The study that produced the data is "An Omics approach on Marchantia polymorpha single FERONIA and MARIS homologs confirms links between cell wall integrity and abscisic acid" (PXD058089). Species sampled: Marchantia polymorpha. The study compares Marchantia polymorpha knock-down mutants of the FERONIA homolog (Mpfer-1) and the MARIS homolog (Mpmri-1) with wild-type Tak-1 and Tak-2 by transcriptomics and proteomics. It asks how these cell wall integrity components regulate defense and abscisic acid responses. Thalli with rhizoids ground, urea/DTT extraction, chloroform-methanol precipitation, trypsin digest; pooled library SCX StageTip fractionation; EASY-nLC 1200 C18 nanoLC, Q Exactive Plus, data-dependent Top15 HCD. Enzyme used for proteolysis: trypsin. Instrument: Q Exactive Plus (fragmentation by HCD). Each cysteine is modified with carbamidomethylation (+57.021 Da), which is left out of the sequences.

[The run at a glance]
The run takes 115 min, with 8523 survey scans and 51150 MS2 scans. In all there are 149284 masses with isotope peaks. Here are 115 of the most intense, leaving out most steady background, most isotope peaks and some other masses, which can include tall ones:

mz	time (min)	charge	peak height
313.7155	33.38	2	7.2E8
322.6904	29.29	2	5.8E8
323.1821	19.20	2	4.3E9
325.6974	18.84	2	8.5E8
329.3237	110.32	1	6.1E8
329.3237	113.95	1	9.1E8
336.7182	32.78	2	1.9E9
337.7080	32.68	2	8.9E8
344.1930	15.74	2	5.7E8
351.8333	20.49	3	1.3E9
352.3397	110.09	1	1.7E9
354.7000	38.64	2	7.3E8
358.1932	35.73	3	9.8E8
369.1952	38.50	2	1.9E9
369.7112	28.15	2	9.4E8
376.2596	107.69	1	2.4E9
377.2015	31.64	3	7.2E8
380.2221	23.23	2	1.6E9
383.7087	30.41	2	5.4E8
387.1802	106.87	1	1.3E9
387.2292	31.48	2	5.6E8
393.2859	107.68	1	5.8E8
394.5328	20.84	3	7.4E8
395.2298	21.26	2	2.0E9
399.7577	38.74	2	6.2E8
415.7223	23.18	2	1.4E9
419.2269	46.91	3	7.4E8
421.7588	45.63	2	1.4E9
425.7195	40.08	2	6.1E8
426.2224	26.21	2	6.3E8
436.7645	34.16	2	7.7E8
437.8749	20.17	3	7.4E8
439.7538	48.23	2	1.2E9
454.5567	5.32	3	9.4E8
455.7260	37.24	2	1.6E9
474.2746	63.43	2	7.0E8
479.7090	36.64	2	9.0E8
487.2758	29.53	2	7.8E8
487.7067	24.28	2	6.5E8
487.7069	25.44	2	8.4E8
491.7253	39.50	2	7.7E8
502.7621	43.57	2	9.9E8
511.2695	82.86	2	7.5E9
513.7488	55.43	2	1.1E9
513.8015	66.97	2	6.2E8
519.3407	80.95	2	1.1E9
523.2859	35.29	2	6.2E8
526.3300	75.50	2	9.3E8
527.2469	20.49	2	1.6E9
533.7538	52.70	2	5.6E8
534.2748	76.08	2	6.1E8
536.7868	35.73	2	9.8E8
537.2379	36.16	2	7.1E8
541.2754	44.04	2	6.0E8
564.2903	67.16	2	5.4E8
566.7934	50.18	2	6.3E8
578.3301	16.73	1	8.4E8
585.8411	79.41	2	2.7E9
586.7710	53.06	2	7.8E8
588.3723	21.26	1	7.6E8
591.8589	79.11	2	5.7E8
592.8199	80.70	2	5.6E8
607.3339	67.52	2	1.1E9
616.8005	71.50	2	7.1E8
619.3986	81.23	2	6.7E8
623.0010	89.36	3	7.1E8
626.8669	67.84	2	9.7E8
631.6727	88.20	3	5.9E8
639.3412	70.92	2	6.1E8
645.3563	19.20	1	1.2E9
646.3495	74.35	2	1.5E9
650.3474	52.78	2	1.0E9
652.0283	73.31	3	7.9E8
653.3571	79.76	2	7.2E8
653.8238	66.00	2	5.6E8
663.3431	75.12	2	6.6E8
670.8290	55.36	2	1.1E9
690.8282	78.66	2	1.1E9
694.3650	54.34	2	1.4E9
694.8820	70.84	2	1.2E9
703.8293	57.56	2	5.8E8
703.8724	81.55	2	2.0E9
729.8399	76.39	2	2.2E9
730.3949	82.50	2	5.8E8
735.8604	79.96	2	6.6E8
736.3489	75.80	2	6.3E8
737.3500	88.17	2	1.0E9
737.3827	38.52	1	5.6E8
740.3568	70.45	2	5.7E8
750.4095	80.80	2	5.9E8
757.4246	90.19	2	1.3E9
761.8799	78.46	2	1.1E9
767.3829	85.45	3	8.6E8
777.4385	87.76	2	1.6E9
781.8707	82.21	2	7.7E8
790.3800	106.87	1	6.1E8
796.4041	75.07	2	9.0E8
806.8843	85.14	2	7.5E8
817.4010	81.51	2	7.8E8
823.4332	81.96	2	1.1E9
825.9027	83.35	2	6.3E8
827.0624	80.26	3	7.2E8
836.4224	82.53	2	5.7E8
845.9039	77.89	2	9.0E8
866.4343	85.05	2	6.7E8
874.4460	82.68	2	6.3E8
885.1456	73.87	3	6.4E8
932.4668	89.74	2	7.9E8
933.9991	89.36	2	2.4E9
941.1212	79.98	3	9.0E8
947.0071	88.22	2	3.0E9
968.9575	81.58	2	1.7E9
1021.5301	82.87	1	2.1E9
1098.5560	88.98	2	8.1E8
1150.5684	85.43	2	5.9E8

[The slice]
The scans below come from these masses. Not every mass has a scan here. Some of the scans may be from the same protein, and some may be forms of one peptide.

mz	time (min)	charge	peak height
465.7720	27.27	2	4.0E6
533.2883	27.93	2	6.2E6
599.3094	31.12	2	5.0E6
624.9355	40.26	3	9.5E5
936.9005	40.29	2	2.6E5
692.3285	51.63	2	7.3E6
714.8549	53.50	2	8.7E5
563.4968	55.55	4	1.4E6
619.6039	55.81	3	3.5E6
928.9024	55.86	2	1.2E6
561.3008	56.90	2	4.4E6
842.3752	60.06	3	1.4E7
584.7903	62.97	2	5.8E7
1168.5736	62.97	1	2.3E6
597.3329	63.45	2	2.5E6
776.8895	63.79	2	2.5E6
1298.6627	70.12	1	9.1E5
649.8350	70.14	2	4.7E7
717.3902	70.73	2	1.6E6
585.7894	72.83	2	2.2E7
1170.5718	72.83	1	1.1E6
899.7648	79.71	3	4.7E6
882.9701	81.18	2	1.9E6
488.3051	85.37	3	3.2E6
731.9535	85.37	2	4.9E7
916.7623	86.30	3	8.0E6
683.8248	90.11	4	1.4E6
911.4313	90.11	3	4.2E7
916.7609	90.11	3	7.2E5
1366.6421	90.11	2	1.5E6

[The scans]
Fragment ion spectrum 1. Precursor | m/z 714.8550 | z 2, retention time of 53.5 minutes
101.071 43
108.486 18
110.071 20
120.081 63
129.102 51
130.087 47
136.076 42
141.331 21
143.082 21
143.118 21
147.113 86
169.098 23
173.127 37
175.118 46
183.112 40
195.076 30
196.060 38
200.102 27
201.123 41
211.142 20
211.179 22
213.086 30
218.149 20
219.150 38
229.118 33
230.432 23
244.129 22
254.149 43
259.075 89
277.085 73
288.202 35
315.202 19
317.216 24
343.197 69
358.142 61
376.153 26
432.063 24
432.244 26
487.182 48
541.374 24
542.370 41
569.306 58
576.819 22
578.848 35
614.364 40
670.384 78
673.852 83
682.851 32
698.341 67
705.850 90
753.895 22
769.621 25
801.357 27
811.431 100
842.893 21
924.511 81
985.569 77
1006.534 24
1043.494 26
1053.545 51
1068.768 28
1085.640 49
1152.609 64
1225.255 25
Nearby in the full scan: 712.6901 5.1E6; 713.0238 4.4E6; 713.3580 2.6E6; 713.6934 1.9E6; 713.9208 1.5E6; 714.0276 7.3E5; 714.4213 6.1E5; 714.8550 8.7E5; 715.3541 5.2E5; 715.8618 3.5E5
Peak annotations: 147.113 y1 +K; 317.216 y3 +AV; 432.244 y4 +D; 569.306 y5 +H; 698.341 y6 +E; 811.431 y7 +L; 924.511 y8 +L; 1053.545 y9 +E; 1152.609 y10 +V; 576.819 y10^2+; 277.085 b2 +EM(ox); 376.153 b3 +V; 129.102 y1-18; 130.087 y1-17; 213.086 b2-64; 259.075 b2-18; 358.142 b3-18; 487.182 b4-18; 682.851 precursor-64^2+; 705.850 precursor-18^2+; 110.071 H immonium
Best candidate: EM(ox)VELLEHDAVK
Certainty: 0.98
Could also be: none in contention
Source protein: Uncharacterized protein (Mp_1g10310, A0AAF6ANL3)

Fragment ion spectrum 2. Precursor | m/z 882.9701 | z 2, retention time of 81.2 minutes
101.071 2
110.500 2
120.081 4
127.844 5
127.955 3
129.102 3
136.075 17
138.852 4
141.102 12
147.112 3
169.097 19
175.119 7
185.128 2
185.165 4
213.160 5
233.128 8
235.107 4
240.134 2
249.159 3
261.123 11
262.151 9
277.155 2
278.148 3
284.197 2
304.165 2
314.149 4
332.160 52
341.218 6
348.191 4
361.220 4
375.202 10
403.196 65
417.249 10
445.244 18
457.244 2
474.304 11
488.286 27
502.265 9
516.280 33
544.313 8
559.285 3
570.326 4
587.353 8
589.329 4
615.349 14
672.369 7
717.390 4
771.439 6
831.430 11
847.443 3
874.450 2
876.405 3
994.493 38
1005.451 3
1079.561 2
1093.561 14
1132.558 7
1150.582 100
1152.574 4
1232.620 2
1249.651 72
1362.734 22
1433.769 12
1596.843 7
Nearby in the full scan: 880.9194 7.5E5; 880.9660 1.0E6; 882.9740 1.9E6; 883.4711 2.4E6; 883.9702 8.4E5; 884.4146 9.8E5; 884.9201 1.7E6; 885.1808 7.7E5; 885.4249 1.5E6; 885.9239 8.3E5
Peak annotations: 175.119 y1 +R; 262.151 y2 +S; 361.220 y3 +V; 474.304 y4 +L; 589.329 y5 +D; 717.390 y6 +Q; 831.430 y7 +N; 994.493 y8 +Y; 1093.561 y9 +V; 1150.582 y10 +G; 1249.651 y11 +V; 1362.734 y12 +I; 1433.769 y13 +A; 1596.843 y14 +Y; 847.443 y15^2+ +P; 169.097 b2 +AP; 332.160 b3 +Y; 403.196 b4 +A; 516.280 b5 +I; 615.349 b6 +V; 672.369 b7 +G; 771.439 b8 +V; 1232.620 y11-17; 314.149 b3-18; 141.102 a2; 304.165 a3; 375.202 a4; 488.286 a5; 587.353 a6; 874.450 precursor-17^2+; 185.128 int AI; 185.165 int IV-28; 213.160 int IV; 233.128 int PY-28; 235.107 int YA; 261.123 int PY; 284.197 int AIV; 341.218 int AIVG; 348.191 int YAI; 445.244 int PYAI; 544.313 int PYAIV; 101.071 Q immonium; 136.075 Y immonium
Best candidate: APYAIVGVYNQDLVSR
Certainty: 0.99
Could also be: none in contention
Source protein: anthranilate phosphoribosyltransferase (Mp_5g05030, A0AAF6BF29)

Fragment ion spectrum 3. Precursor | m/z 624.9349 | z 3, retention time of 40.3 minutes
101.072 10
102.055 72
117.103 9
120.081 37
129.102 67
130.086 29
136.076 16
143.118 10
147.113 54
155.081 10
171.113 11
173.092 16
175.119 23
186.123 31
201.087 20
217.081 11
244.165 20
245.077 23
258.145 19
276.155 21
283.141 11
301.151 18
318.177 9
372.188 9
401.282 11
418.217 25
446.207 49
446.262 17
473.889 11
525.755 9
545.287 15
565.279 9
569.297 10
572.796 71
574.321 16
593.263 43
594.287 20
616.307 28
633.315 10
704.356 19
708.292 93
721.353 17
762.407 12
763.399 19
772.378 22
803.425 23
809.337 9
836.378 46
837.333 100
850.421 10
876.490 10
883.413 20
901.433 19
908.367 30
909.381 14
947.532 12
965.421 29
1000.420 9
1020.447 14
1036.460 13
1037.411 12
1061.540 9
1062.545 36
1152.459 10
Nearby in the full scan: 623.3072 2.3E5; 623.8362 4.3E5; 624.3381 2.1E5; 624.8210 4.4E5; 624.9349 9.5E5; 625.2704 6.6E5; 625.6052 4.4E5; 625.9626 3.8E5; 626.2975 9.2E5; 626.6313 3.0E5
Peak annotations: 147.113 y1 +K; 276.155 y2 +E; 446.262 y4 +GI; 574.321 y5 +Q; 721.353 y6 +M(ox); 836.378 y7 +D; 965.421 y8 +E; 1036.460 y9 +A; 446.207 b4; 593.263 b5 +F; 708.292 b6 +D; 837.333 b7 +E; 908.367 b8 +A; 1037.411 b9 +E; 1152.459 b10 +D; 129.102 y1-18; 130.086 y1-17; 258.145 y2-18; 772.378 y7-64; 809.337 a7; 143.118 int GI-28; 171.113 int GI; 173.092 int EA-28; 201.087 int EA; 217.081 int DE-28; 245.077 int DE; 101.072 Q immonium; 102.055 E immonium; 120.081 F immonium
Best candidate: RDSSFDEAEDM(ox)QGIEK
Certainty: 0.99
Could also be: none in contention
Source protein: Uncharacterized protein (Mp_1g10310, A0AAF6ANL3)

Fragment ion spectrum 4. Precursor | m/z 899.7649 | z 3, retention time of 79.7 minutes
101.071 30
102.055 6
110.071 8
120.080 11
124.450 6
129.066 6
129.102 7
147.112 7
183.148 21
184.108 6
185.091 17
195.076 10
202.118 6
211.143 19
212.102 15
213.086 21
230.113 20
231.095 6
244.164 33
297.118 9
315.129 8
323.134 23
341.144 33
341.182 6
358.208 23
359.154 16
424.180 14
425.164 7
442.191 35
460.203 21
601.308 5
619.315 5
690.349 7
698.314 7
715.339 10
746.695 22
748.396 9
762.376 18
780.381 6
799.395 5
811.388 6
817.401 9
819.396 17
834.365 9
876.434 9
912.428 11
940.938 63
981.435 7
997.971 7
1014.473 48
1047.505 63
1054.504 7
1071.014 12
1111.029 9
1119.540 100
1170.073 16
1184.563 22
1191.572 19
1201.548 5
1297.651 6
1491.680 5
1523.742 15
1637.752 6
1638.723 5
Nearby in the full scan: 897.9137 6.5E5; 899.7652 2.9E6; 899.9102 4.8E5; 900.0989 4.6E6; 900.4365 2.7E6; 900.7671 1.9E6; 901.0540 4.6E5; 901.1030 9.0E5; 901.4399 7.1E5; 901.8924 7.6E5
Peak annotations: 147.112 y1 +K; 244.164 y2 +P; 358.208 y3 +N; 748.396 y7; 1047.505 y10 +PSD; 1184.563 y11 +H; 1297.651 y12 +L; 1523.742 y14 +PE; 762.376 y14^2+; 819.396 y15^2+ +N; 912.428 y17^2+ +GE; 940.938 y18^2+ +G; 1014.473 y19^2+ +F; 1071.014 y20^2+ +L; 1119.540 y21^2+ +P; 1170.073 y22^2+ +T; 780.381 y22^3+; 231.095 b2 +ET; 359.154 b3 +Q; 460.203 b4 +T; 817.401 b7 +PLF; 129.102 y1-18; 341.182 y3-17; 1111.029 y21-17^2+; 213.086 b2-18; 341.144 b3-18; 442.191 b4-18; 799.395 b7-18; 102.055 a1; 183.148 int PL-28; 184.108 int NP-28; 185.091 int PS; 202.118 int TQ-28; 211.143 int PL; 212.102 int NP; 230.113 int TQ; 101.071 Q immonium; 110.071 H immonium; 120.080 F immonium
Best candidate: ETQTPLFGGENPELHPSDFSGVNPK
Certainty: 0.99
Could also be: none in contention
Source protein: Uncharacterized protein (Mp_1g10310, A0AAF6ANL3)

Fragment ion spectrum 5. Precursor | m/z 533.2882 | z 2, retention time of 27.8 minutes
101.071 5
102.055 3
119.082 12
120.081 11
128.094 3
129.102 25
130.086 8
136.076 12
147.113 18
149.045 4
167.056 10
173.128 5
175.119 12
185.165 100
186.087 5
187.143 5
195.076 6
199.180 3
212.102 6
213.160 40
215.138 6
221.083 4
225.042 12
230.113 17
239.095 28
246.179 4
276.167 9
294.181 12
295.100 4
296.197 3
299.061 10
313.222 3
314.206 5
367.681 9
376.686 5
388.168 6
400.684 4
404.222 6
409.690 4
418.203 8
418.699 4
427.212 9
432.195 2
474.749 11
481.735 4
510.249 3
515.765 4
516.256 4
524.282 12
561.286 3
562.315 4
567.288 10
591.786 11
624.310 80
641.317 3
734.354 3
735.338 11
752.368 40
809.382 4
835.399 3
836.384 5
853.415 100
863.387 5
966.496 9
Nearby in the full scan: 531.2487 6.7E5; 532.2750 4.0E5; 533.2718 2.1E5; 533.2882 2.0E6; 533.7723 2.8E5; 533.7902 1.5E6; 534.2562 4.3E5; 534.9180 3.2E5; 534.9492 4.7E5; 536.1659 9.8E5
Peak annotations: 175.119 y1 +R; 276.167 y2 +T; 404.222 y3 +Q; 567.288 y4 +Y; 624.310 y5 +G; 752.368 y6 +Q; 376.686 y6^2+; 853.415 y7 +T; 427.212 y7^2+; 966.496 y8 +L; 213.160 b2 +VL; 314.206 b3 +T; 734.354 y6-18; 735.338 y6-17; 367.681 y6-18^2+; 835.399 y7-18; 836.384 y7-17; 418.203 y7-18^2+; 418.699 y7-17^2+; 474.749 y8-18^2+; 296.197 b3-18; 185.165 a2; 524.282 precursor-18^2+; 186.087 int QG; 187.143 int LT-28; 212.102 int TQ-18; 215.138 int LT; 230.113 int TQ; 101.071 Q immonium; 136.076 Y immonium
Best candidate: VLTQGYQTR
Certainty: 0.99
Could also be: none in contention
Source protein: Uncharacterized protein (Mp_1g10310, A0AAF6ANL3)

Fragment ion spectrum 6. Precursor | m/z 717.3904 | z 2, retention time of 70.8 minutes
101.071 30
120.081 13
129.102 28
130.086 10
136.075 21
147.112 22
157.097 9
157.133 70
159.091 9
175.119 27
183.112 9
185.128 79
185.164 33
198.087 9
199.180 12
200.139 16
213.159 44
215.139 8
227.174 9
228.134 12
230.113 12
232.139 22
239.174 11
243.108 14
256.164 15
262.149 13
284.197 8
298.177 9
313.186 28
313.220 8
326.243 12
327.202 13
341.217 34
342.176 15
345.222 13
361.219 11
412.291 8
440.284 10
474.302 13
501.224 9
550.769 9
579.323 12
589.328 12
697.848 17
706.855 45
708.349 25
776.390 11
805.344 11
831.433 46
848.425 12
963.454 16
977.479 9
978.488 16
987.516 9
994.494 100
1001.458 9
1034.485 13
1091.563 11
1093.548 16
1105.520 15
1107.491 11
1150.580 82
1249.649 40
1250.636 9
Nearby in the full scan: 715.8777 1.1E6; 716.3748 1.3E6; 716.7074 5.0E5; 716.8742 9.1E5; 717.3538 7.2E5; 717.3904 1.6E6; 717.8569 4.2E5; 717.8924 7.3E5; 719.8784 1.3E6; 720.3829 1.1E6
Relative to scan 2, the neutral mass is about 331.16 Da lighter. Recurring here: scan 2's y2, y3, y4, y5, y7, y8, y10 and y11. Shifted by that mass: scan 2's b6 to 284.197 (b3 here), b7 to 341.217 (b4 here), b8 to 440.284 (b5 here).
Peak annotations: 175.119 y1 +R; 262.149 y2 +S; 361.219 y3 +V; 474.302 y4 +L; 589.328 y5 +D; 831.433 y7 +NQ; 994.494 y8 +Y; 1150.580 y10 +GV; 1249.649 y11 +V; 185.128 b2 +AI; 284.197 b3 +V; 341.217 b4 +G; 440.284 b5 +V; 157.133 a2; 313.220 a4; 412.291 a5; 129.102 int VG-28; 157.097 int VG; 185.164 int IV-28; 213.159 int IV; 243.108 int NQ; 256.164 int VGV; 101.071 Q immonium; 136.075 Y immonium
Best candidate: AIVGVYNQDLVSR
Certainty: 0.99
Could also be: none in contention
Source protein: anthranilate phosphoribosyltransferase (Mp_5g05030, A0AAF6BF29)

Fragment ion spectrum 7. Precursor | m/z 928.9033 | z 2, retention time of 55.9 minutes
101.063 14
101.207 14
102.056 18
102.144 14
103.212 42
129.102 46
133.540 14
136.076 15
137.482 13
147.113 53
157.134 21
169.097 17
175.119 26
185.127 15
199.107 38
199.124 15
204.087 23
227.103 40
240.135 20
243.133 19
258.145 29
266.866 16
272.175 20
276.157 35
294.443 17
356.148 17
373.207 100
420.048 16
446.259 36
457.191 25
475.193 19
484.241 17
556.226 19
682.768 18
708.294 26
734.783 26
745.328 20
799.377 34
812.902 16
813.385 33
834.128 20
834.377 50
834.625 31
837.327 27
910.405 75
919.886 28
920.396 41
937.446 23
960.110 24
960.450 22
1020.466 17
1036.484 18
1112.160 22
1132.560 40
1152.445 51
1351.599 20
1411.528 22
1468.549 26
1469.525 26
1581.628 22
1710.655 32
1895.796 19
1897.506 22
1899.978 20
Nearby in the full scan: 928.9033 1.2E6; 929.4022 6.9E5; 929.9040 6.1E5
Relative to scan 3, this peptide measures about 15.99 Da lighter. Recurring here: scan 3's b6, b7, b10, y1, y2 and y4. Moved by the same mass: that scan's y9 to 1020.466.
Peak annotations: 147.113 y1 +K; 276.157 y2 +E; 446.259 y4 +GI; 1020.466 y9; 708.294 b6; 837.327 b7 +E; 1152.445 b10 +AED; 1411.528 b12 +MQ; 1468.549 b13 +G; 734.783 b13^2+; 1581.628 b14 +I; 129.102 y1-18; 258.145 y2-18; 919.886 precursor-18^2+; 920.396 precursor-17^2+; 102.056 E immonium
Best candidate: RDSSFDEAEDMQGIEK
Certainty: 0.90
Could also be: none in contention
Source protein: Uncharacterized protein (Mp_1g10310, A0AAF6ANL3)

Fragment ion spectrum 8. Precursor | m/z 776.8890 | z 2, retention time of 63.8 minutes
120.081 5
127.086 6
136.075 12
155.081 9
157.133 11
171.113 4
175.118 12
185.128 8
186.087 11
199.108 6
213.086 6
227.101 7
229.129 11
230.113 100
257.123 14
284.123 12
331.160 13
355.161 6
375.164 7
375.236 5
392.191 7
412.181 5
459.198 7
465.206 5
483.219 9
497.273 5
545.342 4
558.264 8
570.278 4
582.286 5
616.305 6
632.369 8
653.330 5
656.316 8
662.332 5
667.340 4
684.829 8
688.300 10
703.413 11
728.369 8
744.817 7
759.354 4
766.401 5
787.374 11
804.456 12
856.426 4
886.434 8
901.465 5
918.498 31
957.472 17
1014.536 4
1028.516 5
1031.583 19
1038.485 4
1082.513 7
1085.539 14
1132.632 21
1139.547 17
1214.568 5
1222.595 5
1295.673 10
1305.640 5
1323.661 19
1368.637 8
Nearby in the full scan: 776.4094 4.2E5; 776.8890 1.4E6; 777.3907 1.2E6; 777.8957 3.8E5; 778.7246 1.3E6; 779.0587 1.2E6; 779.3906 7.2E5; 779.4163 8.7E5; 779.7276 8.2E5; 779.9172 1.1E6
Peak annotations: 230.113 y2 +PN; 331.160 y3 +T; 688.300 y6 +GHY; 787.374 y7 +V; 886.434 y8 +V; 957.472 y9 +A; 1028.516 y10 +A; 1085.539 y11 +G; 1214.568 y12 +E; 656.316 y13^2+ +P; 1368.637 y14 +G; 684.829 y14^2+; 185.128 b2 +IA; 667.340 b8; 766.401 b9 +V; 1222.595 b13; 1323.661 b14 +T; 662.332 b14^2+; 213.086 y2-17; 1305.640 b14-18; 653.330 b14-18^2+; 157.133 a2; 1295.673 a14; 127.086 int GP-28; 155.081 int GP; 171.113 int AV; 199.108 int TP; 227.101 int PE; 284.123 int GPE; 355.161 int AGPE; 459.198 int GHYT; 136.075 Y immonium
Best candidate: IAGPEGAAVVGHYTPN
Certainty: 0.99
Could also be: none in contention
Source protein: NmrA-like domain-containing protein (AXG93_1487s1260, A0A176WN54)

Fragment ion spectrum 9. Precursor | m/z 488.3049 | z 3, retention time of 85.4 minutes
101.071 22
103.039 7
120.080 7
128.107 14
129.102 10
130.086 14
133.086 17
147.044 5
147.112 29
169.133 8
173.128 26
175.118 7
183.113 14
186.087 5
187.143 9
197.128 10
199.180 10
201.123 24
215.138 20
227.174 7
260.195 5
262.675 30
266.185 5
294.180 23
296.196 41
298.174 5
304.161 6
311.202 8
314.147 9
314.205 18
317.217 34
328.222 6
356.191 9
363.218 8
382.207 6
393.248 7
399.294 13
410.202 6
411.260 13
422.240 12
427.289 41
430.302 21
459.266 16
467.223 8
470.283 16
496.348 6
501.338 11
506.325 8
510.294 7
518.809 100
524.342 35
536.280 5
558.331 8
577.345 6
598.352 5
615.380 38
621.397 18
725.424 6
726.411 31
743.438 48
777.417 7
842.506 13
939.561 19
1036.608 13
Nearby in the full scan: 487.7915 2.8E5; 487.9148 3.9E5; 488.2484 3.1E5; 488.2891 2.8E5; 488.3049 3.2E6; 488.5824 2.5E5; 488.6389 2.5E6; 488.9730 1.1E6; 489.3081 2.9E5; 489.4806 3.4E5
Peak annotations: 147.112 y1 +K; 260.195 y2 +I; 317.217 y3 +G; 430.302 y4 +I; 501.338 y5 +A; 615.380 y6 +N; 743.438 y7 +Q; 842.506 y8 +V; 939.561 y9 +P; 470.283 y9^2+; 1036.608 y10 +P; 518.809 y10^2+; 201.123 b2 +VT; 314.205 b3 +L; 427.289 b4 +L; 524.342 b5 +P; 621.397 b6 +P; 129.102 y1-18; 130.086 y1-17; 598.352 y6-17; 726.411 y7-17; 510.294 y10-17^2+; 183.113 b2-18; 296.196 b3-18; 173.128 a2; 399.294 a4; 496.348 a5; 169.133 int PV-28; 186.087 int NA; 187.143 int TL-28; 197.128 int PV; 199.180 int LL-28; 215.138 int TL; 227.174 int LL; 294.180 int PPV; 314.147 int QNA; 328.222 int TLL; 356.191 int NAIG; 422.240 int PPVQ; 536.280 int PPVQN; 101.071 Q immonium
Best candidate: VTLLPPVQNAIGIK
Certainty: 0.99
Could also be: none in contention
Source protein: NmrA-like domain-containing protein (AXG93_1487s1260, A0A176WN54)

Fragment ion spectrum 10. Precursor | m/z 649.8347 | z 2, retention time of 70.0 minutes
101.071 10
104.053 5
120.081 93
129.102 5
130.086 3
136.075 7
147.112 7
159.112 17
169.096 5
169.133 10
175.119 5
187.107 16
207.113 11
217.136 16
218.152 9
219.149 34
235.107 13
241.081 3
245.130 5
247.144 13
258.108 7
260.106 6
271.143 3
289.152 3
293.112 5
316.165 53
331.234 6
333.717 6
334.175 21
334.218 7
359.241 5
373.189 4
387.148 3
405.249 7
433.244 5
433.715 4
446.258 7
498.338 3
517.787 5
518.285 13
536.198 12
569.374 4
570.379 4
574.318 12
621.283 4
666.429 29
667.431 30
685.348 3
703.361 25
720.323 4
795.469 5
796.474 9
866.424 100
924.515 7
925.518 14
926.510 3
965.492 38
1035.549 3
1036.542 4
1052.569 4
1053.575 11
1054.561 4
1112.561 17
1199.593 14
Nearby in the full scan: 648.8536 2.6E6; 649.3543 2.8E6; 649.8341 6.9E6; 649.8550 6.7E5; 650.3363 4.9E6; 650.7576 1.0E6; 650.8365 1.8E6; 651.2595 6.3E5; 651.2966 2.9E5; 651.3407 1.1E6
Peak annotations: 147.112 y1 +K; 218.152 y2 +A; 331.234 y3 +I; 446.258 y4 +D; 574.318 y5 +Q; 703.361 y6 +E; 866.424 y7 +Y; 433.715 y7^2+; 965.492 y8 +V; 1112.561 y9 +F; 1199.593 y10 +S; 187.107 b2 +VS; 334.175 b3 +F; 433.244 b4 +V; 129.102 y1-18; 130.086 y1-17; 685.348 y6-18; 169.096 b2-18; 316.165 b3-18; 159.112 a2; 405.249 a4; 207.113 int SF-28; 219.149 int FV-28; 235.107 int SF; 247.144 int FV; 258.108 int EQ; 293.112 int YE; 536.198 int YEQD; 101.071 Q immonium; 120.081 F immonium; 136.075 Y immonium
Best candidate: VSFVYEQDIAK
Certainty: 0.99
Could also be: none in contention
Source protein: NmrA-like domain-containing protein (AXG93_1487s1260, A0A176WN54)
Probably co-isolated: IMQEEPPLALR/2 at m/z 648.85, with 175.119 y1; 245.130 b2; 359.241 y3; 373.189 b3; 569.374 y5; 666.429 y6; 795.469 y7; 924.515 y8; 1052.569 y9

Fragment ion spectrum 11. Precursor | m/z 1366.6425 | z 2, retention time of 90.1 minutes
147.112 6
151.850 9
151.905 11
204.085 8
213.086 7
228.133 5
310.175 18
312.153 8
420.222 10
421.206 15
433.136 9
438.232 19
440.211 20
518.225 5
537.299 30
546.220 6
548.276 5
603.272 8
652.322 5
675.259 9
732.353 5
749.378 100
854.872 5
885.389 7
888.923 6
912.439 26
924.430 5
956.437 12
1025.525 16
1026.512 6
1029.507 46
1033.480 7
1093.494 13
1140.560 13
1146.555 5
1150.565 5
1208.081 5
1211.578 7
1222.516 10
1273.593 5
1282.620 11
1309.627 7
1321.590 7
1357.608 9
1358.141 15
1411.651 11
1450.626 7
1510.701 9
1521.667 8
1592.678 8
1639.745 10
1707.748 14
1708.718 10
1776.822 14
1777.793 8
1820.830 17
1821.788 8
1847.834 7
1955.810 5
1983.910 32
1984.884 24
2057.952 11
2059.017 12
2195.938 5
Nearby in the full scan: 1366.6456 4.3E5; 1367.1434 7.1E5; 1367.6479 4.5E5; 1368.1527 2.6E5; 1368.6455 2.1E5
Peak annotations: 147.112 y1 +K; 310.175 y2 +Y; 438.232 y3 +Q; 537.299 y4 +V; 652.322 y5 +D; 749.378 y6 +P; 912.439 y7 +Y; 1025.525 y8 +L; 1140.560 y9 +D; 1211.578 y10 +A; 1282.620 y11 +A; 1411.651 y12 +E; 1639.745 y14 +EV; 1776.822 y15 +H; 888.923 y15^2+; 1847.834 y16 +A; 924.430 y16^2+; 1029.507 y18^2+ +PL; 1150.565 y20^2+ +LE; 1208.081 y21^2+ +D; 1273.593 y22^2+ +M; 433.136 b4; 546.220 b5 +L; 675.259 b6 +E; 885.389 b8 +PL; 956.437 b9 +A; 1093.494 b10 +H; 1222.516 b11 +E; 1321.590 b12 +V; 1450.626 b13 +E; 1521.667 b14 +A; 1707.748 b16 +AD; 1820.830 b17 +L; 1983.910 b18 +Y; 2195.938 b20 +PD; 420.222 y3-18; 421.206 y3-17; 732.353 y6-17; 518.225 a5; 1357.608 precursor-18^2+; 1358.141 precursor-17^2+; 213.086 int PD; 228.133 int VQ; 312.153 int PDV; 440.211 int PDVQ; 548.276 int PLAHE; 603.272 int PDVQY
Best candidate: GEMDLEPLAHEVEAADLYPDVQYK
Certainty: 0.99
Could also be: none in contention
Source protein: NmrA-like domain-containing protein (AXG93_1487s1260, A0A176WN54)

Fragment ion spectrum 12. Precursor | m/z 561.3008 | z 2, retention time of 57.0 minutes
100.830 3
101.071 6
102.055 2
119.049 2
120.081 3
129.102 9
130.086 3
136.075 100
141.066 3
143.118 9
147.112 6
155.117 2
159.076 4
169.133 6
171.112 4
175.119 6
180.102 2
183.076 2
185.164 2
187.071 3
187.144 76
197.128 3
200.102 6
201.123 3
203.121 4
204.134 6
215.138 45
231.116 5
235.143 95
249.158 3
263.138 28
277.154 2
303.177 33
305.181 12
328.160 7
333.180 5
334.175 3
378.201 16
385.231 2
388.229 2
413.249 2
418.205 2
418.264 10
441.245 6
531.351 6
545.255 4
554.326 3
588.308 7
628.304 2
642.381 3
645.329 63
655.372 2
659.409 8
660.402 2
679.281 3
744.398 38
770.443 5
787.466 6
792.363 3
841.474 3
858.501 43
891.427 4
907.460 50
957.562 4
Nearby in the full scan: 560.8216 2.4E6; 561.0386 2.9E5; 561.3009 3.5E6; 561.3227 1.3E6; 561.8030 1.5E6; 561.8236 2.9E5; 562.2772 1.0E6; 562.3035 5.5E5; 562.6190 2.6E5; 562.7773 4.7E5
Peak annotations: 175.119 y1 +R; 303.177 y2 +Q; 418.205 y3 +D; 588.308 y5 +GL; 645.329 y6 +G; 744.398 y7 +V; 907.460 y8 +Y; 215.138 b2 +TL; 378.201 b3 +Y; 628.304 y6-17; 197.128 b2-18; 187.144 a2; 143.118 int GL-28; 171.112 int GL; 249.158 int LY-28; 277.154 int LY; 101.071 Q immonium; 136.075 Y immonium
Best candidate: TLYVGGLDQR
Certainty: 0.99
Could also be: none in contention
Source protein: Uncharacterized protein (AXG93_4461s1470, A0A176WS95)
Probably co-isolated: YVAQQILTGK/2 at m/z 560.82, with 147.112 y1; 204.134 y2; 263.138 b2; 305.181 y3; 334.175 b3; 418.264 y4; 531.351 y5; 659.409 y6; 787.466 y7; 858.501 y8

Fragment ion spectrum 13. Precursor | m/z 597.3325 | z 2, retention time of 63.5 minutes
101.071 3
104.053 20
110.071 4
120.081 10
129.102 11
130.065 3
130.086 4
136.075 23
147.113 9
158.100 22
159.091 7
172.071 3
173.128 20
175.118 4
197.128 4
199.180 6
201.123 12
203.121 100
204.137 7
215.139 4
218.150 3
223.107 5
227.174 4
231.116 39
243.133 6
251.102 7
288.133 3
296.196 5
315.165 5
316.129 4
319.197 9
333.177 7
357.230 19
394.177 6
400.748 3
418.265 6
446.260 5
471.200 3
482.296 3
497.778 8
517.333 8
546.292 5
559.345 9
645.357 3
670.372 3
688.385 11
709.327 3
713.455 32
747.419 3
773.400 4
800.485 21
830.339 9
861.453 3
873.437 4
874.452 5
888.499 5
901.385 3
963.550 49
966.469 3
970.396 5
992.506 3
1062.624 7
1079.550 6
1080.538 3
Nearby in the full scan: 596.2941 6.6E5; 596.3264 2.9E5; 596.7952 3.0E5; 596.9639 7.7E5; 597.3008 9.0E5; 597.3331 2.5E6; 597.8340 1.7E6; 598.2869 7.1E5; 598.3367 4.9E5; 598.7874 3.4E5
Peak annotations: 147.113 y1 +K; 218.150 y2 +A; 319.197 y3 +T; 418.265 y4 +V; 517.333 y5 +V; 713.455 y7 +PV; 357.230 y7^2+; 800.485 y8 +S; 400.748 y8^2+; 963.550 y9 +Y; 1062.624 y10 +V; 231.116 b2 +MV; 394.177 b3 +Y; 129.102 y1-18; 130.086 y1-17; 201.123 y2-17; 203.121 a2; 197.128 int PV; 223.107 int YS-28; 251.102 int YS; 296.196 int PVV; 104.053 M immonium; 136.075 Y immonium
Best candidate: MVYSPVVVTAK
Certainty: 0.99
Could also be: none in contention
Source protein: Uncharacterized protein (AXG93_146s1330, A0A176WAB2)
Probably co-isolated: M(ox)SHVSTGGGASLELLEGK/3 at m/z 596.96, with 333.177 y3; 446.260 y4; 471.200 b4; 559.345 y5; 688.385 y6; 830.339 b9; 888.499 y8; 901.385 b10

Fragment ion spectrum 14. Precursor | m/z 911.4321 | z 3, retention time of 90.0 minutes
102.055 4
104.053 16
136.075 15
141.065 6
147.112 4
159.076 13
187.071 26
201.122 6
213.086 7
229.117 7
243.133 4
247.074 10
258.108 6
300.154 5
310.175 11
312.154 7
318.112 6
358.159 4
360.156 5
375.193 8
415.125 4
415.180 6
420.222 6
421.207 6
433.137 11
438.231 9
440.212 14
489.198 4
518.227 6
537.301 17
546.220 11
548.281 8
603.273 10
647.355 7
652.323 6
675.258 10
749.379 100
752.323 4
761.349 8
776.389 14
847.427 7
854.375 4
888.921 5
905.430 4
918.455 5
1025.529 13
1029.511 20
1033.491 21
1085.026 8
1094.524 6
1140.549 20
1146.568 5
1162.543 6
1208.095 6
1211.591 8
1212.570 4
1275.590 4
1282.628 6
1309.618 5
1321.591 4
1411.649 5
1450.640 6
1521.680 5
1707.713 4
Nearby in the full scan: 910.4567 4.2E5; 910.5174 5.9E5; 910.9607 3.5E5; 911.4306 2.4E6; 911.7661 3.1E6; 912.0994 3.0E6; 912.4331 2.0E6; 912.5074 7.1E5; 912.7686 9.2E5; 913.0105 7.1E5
Same neutral mass as scan 11, at another charge and at about the same time. The peaks in common include that scan's y8, y9, y10, y11, y12, y15^2+, y18^2+ and y21^2+.
Peak annotations: 147.112 y1 +K; 310.175 y2 +Y; 438.231 y3 +Q; 537.301 y4 +V; 652.323 y5 +D; 749.379 y6 +P; 375.193 y6^2+; 1025.529 y8 +LY; 1140.549 y9 +D; 1211.591 y10 +A; 1282.628 y11 +A; 1411.649 y12 +E; 888.921 y15^2+ +HEV; 1029.511 y18^2+ +PLA; 1208.095 y21^2+ +DLE; 187.071 b2 +GE; 318.112 b3 +M; 433.137 b4 +D; 546.220 b5 +L; 675.258 b6 +E; 1321.591 b12; 1450.640 b13 +E; 1521.680 b14 +A; 761.349 b14^2+; 854.375 b16^2+ +AD; 420.222 y3-18; 421.207 y3-17; 1085.026 y19-18^2+; 415.125 b4-18; 159.076 a2; 518.227 a5; 905.430 precursor-18^3+; 201.122 int DL-28; 213.086 int PD; 229.117 int DL; 243.133 int LE; 247.074 int MD; 258.108 int AAD; 300.154 int VEA; 312.154 int PDV; 358.159 int DLE; 360.156 int MDL; 440.212 int PDVQ; 489.198 int EMDL; 548.281 int PLAHE; 603.273 int PDVQY; 102.055 E immonium; 104.053 M immonium; 136.075 Y immonium
Best candidate: GEMDLEPLAHEVEAADLYPDVQYK
Certainty: 0.99
Could also be: none in contention
Source protein: NmrA-like domain-containing protein (AXG93_1487s1260, A0A176WN54)

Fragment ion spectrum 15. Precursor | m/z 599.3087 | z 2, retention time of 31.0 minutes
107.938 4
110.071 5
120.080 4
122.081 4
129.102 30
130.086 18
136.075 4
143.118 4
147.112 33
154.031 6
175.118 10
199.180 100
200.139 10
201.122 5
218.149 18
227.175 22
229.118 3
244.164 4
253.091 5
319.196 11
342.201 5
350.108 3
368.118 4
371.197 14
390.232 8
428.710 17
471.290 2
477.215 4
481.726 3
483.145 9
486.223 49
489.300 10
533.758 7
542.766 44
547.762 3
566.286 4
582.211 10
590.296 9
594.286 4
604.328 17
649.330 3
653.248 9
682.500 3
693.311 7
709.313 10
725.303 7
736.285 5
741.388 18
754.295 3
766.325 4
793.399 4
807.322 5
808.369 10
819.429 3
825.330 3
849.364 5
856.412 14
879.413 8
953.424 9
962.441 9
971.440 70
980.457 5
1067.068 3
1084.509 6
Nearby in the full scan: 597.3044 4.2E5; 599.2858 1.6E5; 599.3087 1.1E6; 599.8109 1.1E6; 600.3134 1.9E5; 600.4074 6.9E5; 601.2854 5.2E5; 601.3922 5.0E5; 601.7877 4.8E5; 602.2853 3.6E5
Peak annotations: 147.112 y1 +K; 218.149 y2 +A; 319.196 y3 +T; 390.232 y4 +A; 489.300 y5 +V; 604.328 y6 +D; 741.388 y7 +H; 371.197 y7^2+; 856.412 y8 +D; 428.710 y8^2+; 971.440 y9 +D; 486.223 y9^2+; 542.766 y10^2+ +I; 227.175 b2 +LI; 342.201 b3 +D; 594.286 b5 +DH; 709.313 b6 +D; 879.413 b8 +VA; 980.457 b9 +T; 129.102 y1-18; 130.086 y1-17; 200.139 y2-18; 201.122 y2-17; 471.290 y5-18; 953.424 y9-18; 477.215 y9-18^2+; 533.758 y10-18^2+; 481.726 b9-18^2+; 199.180 a2; 590.296 precursor-18^2+; 229.118 int ID; 253.091 int DH; 368.118 int DDH; 483.145 int DDHD; 110.071 H immonium
Best candidate: LIDDHDVATAK
Certainty: 0.99
Could also be: none in contention
Source protein: Uncharacterized protein (Mp_1g10310, A0AAF6ANL3)

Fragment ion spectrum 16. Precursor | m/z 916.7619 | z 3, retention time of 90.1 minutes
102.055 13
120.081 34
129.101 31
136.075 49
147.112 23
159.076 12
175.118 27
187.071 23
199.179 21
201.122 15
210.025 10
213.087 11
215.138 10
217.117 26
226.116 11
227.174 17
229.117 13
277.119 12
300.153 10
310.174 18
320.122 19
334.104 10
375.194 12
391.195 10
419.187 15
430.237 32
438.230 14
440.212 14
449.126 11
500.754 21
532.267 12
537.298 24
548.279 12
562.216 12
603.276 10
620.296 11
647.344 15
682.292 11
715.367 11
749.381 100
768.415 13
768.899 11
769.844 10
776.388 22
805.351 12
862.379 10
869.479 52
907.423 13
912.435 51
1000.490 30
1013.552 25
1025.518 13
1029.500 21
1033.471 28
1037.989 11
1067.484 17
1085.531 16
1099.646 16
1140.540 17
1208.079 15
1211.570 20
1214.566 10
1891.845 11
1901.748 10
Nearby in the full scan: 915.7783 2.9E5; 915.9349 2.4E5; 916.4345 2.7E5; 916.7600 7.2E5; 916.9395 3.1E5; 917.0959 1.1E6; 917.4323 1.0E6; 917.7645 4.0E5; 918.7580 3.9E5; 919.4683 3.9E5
Relative to scan 14, this peptide measures about 15.99 Da heavier. Recurring here: that scan's y4, y6, y6^2+, y8, y9, y10, y18^2+ and y21^2+. Shifted by that mass, divided by the ion's charge: that scan's b3 to 334.104, b4 to 449.126, b5 to 562.216, b16^2+ to 862.379.
Peak annotations: 147.112 y1 +K; 310.174 y2 +Y; 438.230 y3 +Q; 537.298 y4 +V; 749.381 y6 +PD; 375.194 y6^2+; 912.435 y7 +Y; 1025.518 y8 +L; 1140.540 y9 +D; 1211.570 y10 +A; 1029.500 y18^2+; 1208.079 y21^2+ +DLE; 187.071 b2 +GE; 334.104 b3 +M(ox); 449.126 b4 +D; 562.216 b5 +L; 862.379 b16^2+; 129.101 y1-18; 1085.531 y19-17^2+; 159.076 a2; 300.153 int VEA; 391.195 int VQY; 440.212 int PDVQ; 548.279 int PLAHE; 603.276 int PDVQY; 647.344 int PLAHEV; 102.055 E immonium; 136.075 Y immonium
Best candidate: GEM(ox)DLEPLAHEVEAADLYPDVQYK
Certainty: 0.99
Could also be: none in contention
Source protein: NmrA-like domain-containing protein (AXG93_1487s1260, A0A176WN54)

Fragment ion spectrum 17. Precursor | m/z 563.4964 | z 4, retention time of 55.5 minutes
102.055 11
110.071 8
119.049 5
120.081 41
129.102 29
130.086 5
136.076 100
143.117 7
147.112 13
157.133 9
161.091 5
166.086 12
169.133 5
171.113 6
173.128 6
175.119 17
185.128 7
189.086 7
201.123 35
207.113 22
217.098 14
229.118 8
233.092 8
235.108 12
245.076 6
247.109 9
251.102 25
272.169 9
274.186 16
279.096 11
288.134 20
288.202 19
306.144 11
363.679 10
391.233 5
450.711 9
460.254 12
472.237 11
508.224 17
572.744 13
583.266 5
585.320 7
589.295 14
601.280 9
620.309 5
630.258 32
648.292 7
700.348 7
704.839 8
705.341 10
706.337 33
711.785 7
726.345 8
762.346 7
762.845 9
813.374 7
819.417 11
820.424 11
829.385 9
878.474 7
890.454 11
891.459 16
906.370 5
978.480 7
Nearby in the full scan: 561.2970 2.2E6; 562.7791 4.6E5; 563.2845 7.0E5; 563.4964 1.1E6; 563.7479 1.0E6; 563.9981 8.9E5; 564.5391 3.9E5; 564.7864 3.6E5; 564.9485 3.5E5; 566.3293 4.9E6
Peak annotations: 175.119 y1 +R; 274.186 y2 +V; 460.254 y4 +GE; 589.295 y5 +E; 726.345 y6 +H; 363.679 y6^2+; 813.374 y7 +S; 450.711 y8^2+ +S; 508.224 y9^2+ +D; 572.744 y10^2+ +E; 630.258 y11^2+ +D; 711.785 y12^2+ +Y; 229.118 b2 +DI; 472.237 b4 +KD; 585.320 b5 +L; 700.348 b6 +D; 829.385 b7 +E; 201.123 a2; 245.076 int DE; 251.102 int YD-28; 279.096 int YD; 102.055 E immonium; 110.071 H immonium; 136.076 Y immonium
Best candidate: DIKDLDEYDEDSSHEGEVR
Certainty: 0.99
Could also be: none in contention
Source protein: Phospholipid-transporting ATPase (Mp_4g23410, A0AAF6BCY8)

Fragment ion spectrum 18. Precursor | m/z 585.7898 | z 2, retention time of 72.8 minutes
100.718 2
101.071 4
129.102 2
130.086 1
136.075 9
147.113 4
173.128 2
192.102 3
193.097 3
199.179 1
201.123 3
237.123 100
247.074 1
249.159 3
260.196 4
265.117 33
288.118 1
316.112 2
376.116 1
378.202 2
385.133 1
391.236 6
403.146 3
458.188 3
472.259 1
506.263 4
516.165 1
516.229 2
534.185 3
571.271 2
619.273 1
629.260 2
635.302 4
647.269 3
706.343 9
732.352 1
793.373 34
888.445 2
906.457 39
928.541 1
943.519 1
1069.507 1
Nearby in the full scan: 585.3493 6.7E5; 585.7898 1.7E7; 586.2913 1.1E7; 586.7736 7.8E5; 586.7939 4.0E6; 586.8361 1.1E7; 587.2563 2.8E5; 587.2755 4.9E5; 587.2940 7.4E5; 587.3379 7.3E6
Peak annotations: 147.113 y1 +K; 260.196 y2 +L; 391.236 y3 +M; 506.263 y4 +D; 635.302 y5 +E; 706.343 y6 +A; 793.373 y7 +S; 906.457 y8 +L; 265.117 b2 +TY; 378.202 b3 +L; 129.102 y1-18; 130.086 y1-17; 888.445 y8-18; 237.123 a2; 173.128 int LS-28; 201.123 int LS; 247.074 int DM; 288.118 int SAE; 316.112 int AED; 376.116 int EDM; 403.146 int SAED; 136.075 Y immonium
Best candidate: TYLSAEDMLK
Certainty: 0.99
Could also be: none in contention
Source protein: NmrA-like domain-containing protein (AXG93_1487s1260, A0A176WN54)

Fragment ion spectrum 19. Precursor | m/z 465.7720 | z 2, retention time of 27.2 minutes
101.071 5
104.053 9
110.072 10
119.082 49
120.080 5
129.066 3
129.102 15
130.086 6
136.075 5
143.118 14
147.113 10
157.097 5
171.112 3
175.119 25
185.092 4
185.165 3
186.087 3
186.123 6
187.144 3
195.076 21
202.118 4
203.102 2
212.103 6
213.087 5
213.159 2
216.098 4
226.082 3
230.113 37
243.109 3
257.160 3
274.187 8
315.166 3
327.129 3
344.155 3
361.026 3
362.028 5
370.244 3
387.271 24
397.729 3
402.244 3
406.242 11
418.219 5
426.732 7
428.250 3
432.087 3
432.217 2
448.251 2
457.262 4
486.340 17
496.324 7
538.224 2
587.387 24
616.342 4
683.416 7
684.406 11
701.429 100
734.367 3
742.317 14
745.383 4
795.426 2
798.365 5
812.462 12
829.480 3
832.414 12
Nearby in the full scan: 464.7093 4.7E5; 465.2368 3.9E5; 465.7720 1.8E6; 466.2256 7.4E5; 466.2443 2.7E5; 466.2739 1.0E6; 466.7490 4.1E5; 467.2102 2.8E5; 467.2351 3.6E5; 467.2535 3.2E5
Peak annotations: 175.119 y1 +R; 274.187 y2 +V; 387.271 y3 +L; 486.340 y4 +V; 587.387 y5 +T; 701.429 y6 +N; 829.480 y7 +Q; 230.113 b2 +TQ; 344.155 b3 +N; 257.160 y2-17; 370.244 y3-17; 683.416 y6-18; 684.406 y6-17; 812.462 y7-17; 406.242 y7-18^2+; 212.103 b2-18; 213.087 b2-17; 327.129 b3-17; 202.118 a2; 457.262 precursor-17^2+; 185.165 int VL-28; 213.159 int VL; 216.098 int NT; 243.109 int QN; 315.166 int NTV; 428.250 int NTVL; 101.071 Q immonium
Best candidate: TQNTVLVR
Certainty: 0.99
Could also be: none in contention
Source protein: Phospholipid-transporting ATPase (Mp_4g23410, A0AAF6BCY8)

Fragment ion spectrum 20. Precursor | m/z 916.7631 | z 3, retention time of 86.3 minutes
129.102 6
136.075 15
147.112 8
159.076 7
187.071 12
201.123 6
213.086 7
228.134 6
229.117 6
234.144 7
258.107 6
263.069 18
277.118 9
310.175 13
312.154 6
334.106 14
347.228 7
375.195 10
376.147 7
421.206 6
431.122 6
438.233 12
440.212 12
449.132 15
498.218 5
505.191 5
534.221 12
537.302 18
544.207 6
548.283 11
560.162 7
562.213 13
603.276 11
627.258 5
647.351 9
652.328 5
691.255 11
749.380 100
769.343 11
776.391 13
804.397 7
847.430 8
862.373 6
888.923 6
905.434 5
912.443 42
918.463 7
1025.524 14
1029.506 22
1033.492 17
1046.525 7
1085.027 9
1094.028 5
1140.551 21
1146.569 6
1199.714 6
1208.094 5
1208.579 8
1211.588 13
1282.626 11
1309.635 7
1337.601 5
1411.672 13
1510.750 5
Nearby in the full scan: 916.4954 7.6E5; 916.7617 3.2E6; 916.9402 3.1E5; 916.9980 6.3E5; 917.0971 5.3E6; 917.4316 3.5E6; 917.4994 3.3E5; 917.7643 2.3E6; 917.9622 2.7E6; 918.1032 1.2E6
Same precursor as scan 16, but 4 min earlier. Recurring here: that scan's y6, y6^2+, y7, y8, y9, y10, y18^2+ and y21^2+.
Peak annotations: 147.112 y1 +K; 310.175 y2 +Y; 438.233 y3 +Q; 537.302 y4 +V; 652.328 y5 +D; 749.380 y6 +P; 375.195 y6^2+; 912.443 y7 +Y; 1025.524 y8 +L; 1140.551 y9 +D; 1211.588 y10 +A; 1282.626 y11 +A; 1411.672 y12 +E; 1510.750 y13 +V; 888.923 y15^2+ +HE; 1029.506 y18^2+ +PLA; 1094.028 y19^2+ +E; 1208.094 y21^2+ +DL; 187.071 b2 +GE; 334.106 b3 +M(ox); 449.132 b4 +D; 562.213 b5 +L; 691.255 b6 +E; 1337.601 b12; 769.343 b14^2+ +EA; 862.373 b16^2+ +AD; 129.102 y1-18; 421.206 y3-17; 1085.027 y19-18^2+; 431.122 b4-18; 498.218 b5-64; 544.207 b5-18; 627.258 b6-64; 159.076 a2; 534.221 a5; 201.123 int DL-28; 213.086 int PD; 228.134 int VQ; 229.117 int DL; 258.107 int AAD; 263.069 int M(ox)D; 312.154 int PDV; 376.147 int YPD; 440.212 int PDVQ; 505.191 int EM(ox)DL; 548.283 int PLAHE; 603.276 int PDVQY; 647.351 int PLAHEV; 136.075 Y immonium
Best candidate: GEM(ox)DLEPLAHEVEAADLYPDVQYK
Certainty: 0.99
Could also be: none in contention
Source protein: NmrA-like domain-containing protein (AXG93_1487s1260, A0A176WN54)

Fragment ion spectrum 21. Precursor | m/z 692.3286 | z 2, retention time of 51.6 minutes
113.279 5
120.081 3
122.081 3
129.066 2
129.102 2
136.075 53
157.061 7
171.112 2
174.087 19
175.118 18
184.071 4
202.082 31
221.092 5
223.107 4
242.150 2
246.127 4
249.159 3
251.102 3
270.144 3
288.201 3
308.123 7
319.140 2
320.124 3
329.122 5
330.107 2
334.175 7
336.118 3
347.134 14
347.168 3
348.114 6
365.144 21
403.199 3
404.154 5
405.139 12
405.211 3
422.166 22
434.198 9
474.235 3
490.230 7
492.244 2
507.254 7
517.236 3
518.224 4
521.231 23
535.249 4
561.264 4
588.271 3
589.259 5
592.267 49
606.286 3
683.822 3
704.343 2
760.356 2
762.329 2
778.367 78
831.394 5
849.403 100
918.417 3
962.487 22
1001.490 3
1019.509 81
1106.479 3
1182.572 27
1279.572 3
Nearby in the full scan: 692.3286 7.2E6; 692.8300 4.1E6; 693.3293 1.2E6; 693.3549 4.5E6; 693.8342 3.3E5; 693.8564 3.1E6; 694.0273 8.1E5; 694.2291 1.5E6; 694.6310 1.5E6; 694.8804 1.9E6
Peak annotations: 175.118 y1 +R; 347.168 y3 +GD; 434.198 y4 +S; 521.231 y5 +S; 592.267 y6 +A; 778.367 y8 +SV; 849.403 y9 +A; 962.487 y10 +L; 1019.509 y11 +G; 1182.572 y12 +Y; 202.082 b2 +NS; 365.144 b3 +Y; 422.166 b4 +G; 535.249 b5 +L; 606.286 b6 +A; 760.356 y8-18; 831.394 y9-18; 1001.490 y11-18; 184.071 b2-18; 347.134 b3-18; 348.114 b3-17; 404.154 b4-18; 405.139 b4-17; 517.236 b5-18; 518.224 b5-17; 588.271 b6-18; 589.259 b6-17; 174.087 a2; 507.254 a5; 171.112 int GL; 221.092 int YG; 223.107 int SY-28; 242.150 int GLA; 251.102 int SY; 308.123 int SYG; 334.175 int YGL; 405.211 int YGLA; 136.075 Y immonium
Best candidate: NSYGLASVASSGDR
Certainty: 0.99
Could also be: none in contention
Source protein: Uncharacterized protein (Mp_1g10310, A0AAF6ANL3)

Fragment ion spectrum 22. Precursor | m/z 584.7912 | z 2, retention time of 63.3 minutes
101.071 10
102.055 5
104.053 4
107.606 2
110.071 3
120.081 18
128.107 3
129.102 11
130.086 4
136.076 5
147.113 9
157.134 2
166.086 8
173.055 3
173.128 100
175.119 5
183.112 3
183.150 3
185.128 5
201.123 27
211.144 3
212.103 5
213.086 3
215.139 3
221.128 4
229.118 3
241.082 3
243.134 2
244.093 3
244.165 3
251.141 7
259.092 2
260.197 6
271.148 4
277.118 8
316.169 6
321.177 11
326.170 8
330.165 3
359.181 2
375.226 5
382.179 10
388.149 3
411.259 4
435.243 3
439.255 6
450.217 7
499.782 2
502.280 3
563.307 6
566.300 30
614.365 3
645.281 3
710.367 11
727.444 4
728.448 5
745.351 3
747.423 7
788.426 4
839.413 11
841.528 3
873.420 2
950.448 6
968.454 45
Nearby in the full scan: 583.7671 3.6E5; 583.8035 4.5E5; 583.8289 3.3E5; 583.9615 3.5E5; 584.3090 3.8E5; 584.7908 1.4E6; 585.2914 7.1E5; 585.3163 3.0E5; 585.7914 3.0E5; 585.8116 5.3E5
Peak annotations: 147.113 y1 +K; 321.177 y3 +SS; 450.217 y4 +E; 563.307 y5 +L; 710.367 y6 +F; 839.413 y7 +E; 968.454 y8 +E; 201.123 b2 +TV; 330.165 b3 +E; 129.102 y1-18; 130.086 y1-17; 950.448 y8-18; 183.112 b2-18; 173.128 a2; 215.139 int LE-28; 229.118 int VE; 241.082 int EE-18; 243.134 int LE; 259.092 int EE; 277.118 int EF; 102.055 E immonium; 120.081 F immonium
Best candidate: TVEEFLESSK
Certainty: 0.99
Could also be: none in contention
Source protein: NmrA-like domain-containing protein (AXG93_1487s1260, A0A176WN54)

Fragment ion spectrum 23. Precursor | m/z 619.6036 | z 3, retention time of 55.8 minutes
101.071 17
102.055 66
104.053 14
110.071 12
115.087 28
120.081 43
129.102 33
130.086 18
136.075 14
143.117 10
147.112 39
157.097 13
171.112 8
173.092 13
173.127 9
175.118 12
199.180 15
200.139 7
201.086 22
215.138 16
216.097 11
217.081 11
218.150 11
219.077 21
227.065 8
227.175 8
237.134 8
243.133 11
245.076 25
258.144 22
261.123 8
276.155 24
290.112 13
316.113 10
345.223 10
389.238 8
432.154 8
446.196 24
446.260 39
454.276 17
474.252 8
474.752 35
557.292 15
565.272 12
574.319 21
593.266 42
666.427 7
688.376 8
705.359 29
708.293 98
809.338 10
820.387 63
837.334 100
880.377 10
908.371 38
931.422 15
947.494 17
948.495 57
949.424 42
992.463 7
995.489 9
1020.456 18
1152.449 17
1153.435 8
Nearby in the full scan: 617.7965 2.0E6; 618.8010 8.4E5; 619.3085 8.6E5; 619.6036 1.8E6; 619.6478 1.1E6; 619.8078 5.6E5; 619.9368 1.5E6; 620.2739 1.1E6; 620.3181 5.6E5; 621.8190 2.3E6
Same neutral mass as scan 7, at another charge and at about the same time. The peaks in common include that scan's b6, b7, b10, y1, y2, y4 and y9.
Peak annotations: 147.112 y1 +K; 276.155 y2 +E; 389.238 y3 +I; 446.260 y4 +G; 574.319 y5 +Q; 705.359 y6 +M; 820.387 y7 +D; 949.424 y8 +E; 1020.456 y9 +A; 446.196 b4; 593.266 b5 +F; 708.293 b6 +D; 837.334 b7 +E; 908.371 b8 +A; 1152.449 b10 +ED; 129.102 y1-18; 130.086 y1-17; 258.144 y2-18; 557.292 y5-17; 931.422 y8-18; 565.272 a5; 809.338 a7; 880.377 a8; 143.117 int GI-28; 171.112 int GI; 173.092 int EA-28; 201.086 int EA; 215.138 int IE-28; 217.081 int DE-28; 227.065 int DE-18; 243.133 int IE; 245.076 int DE; 316.113 int DEA; 432.154 int DMQG; 101.071 Q immonium; 102.055 E immonium; 104.053 M immonium; 120.081 F immonium
Best candidate: RDSSFDEAEDMQGIEK
Certainty: 0.99
Could also be: none in contention
Source protein: Uncharacterized protein (Mp_1g10310, A0AAF6ANL3)

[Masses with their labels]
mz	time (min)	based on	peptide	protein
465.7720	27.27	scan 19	TQNTVLVR	Phospholipid-transporting ATPase (A0AAF6BCY8)
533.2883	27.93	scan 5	VLTQGYQTR	Uncharacterized protein (A0AAF6ANL3)
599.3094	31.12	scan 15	LIDDHDVATAK	Uncharacterized protein (A0AAF6ANL3)
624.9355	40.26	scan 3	RDSSFDEAEDM(ox)QGIEK	Uncharacterized protein (A0AAF6ANL3)
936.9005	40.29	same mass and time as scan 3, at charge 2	RDSSFDEAEDM(ox)QGIEK	Uncharacterized protein (A0AAF6ANL3)
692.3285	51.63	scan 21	NSYGLASVASSGDR	Uncharacterized protein (A0AAF6ANL3)
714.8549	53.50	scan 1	EM(ox)VELLEHDAVK	Uncharacterized protein (A0AAF6ANL3)
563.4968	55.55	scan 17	DIKDLDEYDEDSSHEGEVR	Phospholipid-transporting ATPase (A0AAF6BCY8)
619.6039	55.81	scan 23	RDSSFDEAEDMQGIEK	Uncharacterized protein (A0AAF6ANL3)
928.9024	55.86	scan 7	RDSSFDEAEDMQGIEK	Uncharacterized protein (A0AAF6ANL3)
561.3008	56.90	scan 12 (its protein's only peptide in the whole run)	TLYVGGLDQR	Uncharacterized protein (A0A176WS95) (rests on one peptide)
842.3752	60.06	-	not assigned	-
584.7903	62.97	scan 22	TVEEFLESSK	NmrA-like domain-containing protein (A0A176WN54)
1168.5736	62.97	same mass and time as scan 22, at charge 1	TVEEFLESSK	NmrA-like domain-containing protein (A0A176WN54)
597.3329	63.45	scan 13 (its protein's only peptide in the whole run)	MVYSPVVVTAK	Uncharacterized protein (A0A176WAB2) (rests on one peptide)
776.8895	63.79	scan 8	IAGPEGAAVVGHYTPN	NmrA-like domain-containing protein (A0A176WN54)
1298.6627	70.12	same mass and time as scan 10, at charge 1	VSFVYEQDIAK	NmrA-like domain-containing protein (A0A176WN54)
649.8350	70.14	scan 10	VSFVYEQDIAK	NmrA-like domain-containing protein (A0A176WN54)
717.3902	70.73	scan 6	AIVGVYNQDLVSR	anthranilate phosphoribosyltransferase (A0AAF6BF29)
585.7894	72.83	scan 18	TYLSAEDMLK	NmrA-like domain-containing protein (A0A176WN54)
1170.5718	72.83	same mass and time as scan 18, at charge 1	TYLSAEDMLK	NmrA-like domain-containing protein (A0A176WN54)
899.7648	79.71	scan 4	ETQTPLFGGENPELHPSDFSGVNPK	Uncharacterized protein (A0AAF6ANL3)
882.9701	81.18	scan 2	APYAIVGVYNQDLVSR	anthranilate phosphoribosyltransferase (A0AAF6BF29)
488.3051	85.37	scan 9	VTLLPPVQNAIGIK	NmrA-like domain-containing protein (A0A176WN54)
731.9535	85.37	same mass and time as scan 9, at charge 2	VTLLPPVQNAIGIK	NmrA-like domain-containing protein (A0A176WN54)
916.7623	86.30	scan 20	GEM(ox)DLEPLAHEVEAADLYPDVQYK	NmrA-like domain-containing protein (A0A176WN54)
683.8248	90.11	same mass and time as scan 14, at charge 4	GEMDLEPLAHEVEAADLYPDVQYK	NmrA-like domain-containing protein (A0A176WN54)
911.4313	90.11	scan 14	GEMDLEPLAHEVEAADLYPDVQYK	NmrA-like domain-containing protein (A0A176WN54)
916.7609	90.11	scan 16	GEM(ox)DLEPLAHEVEAADLYPDVQYK	NmrA-like domain-containing protein (A0A176WN54)
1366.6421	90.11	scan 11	GEMDLEPLAHEVEAADLYPDVQYK	NmrA-like domain-containing protein (A0A176WN54)

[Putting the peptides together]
- Scans 1, 3, 4, 5, 7, 15, 21 and 23: 6 peptides of Uncharacterized protein (Mp_1g10310, A0AAF6ANL3). These scans cover residues 378-402, 579-590, 675-688, 719-727, 801-811 and 854-869 of its 954 residues.
- Scans 2 and 6: 2 peptides of anthranilate phosphoribosyltransferase (Mp_5g05030, A0AAF6BF29). These scans cover residues 252-267 of its 403 residues.
- Scans 8, 9, 10, 11, 14, 16, 18, 20 and 22: 6 peptides of NmrA-like domain-containing protein (AXG93_1487s1260, A0A176WN54). These scans cover residues 121-134, 187-197, 242-251, 253-268 and 281-314 of its 314 residues.
- Scans 17 and 19: 2 peptides of Phospholipid-transporting ATPase (Mp_4g23410, A0AAF6BCY8). These scans cover residues 470-488 and 573-580 of its 1231 residues.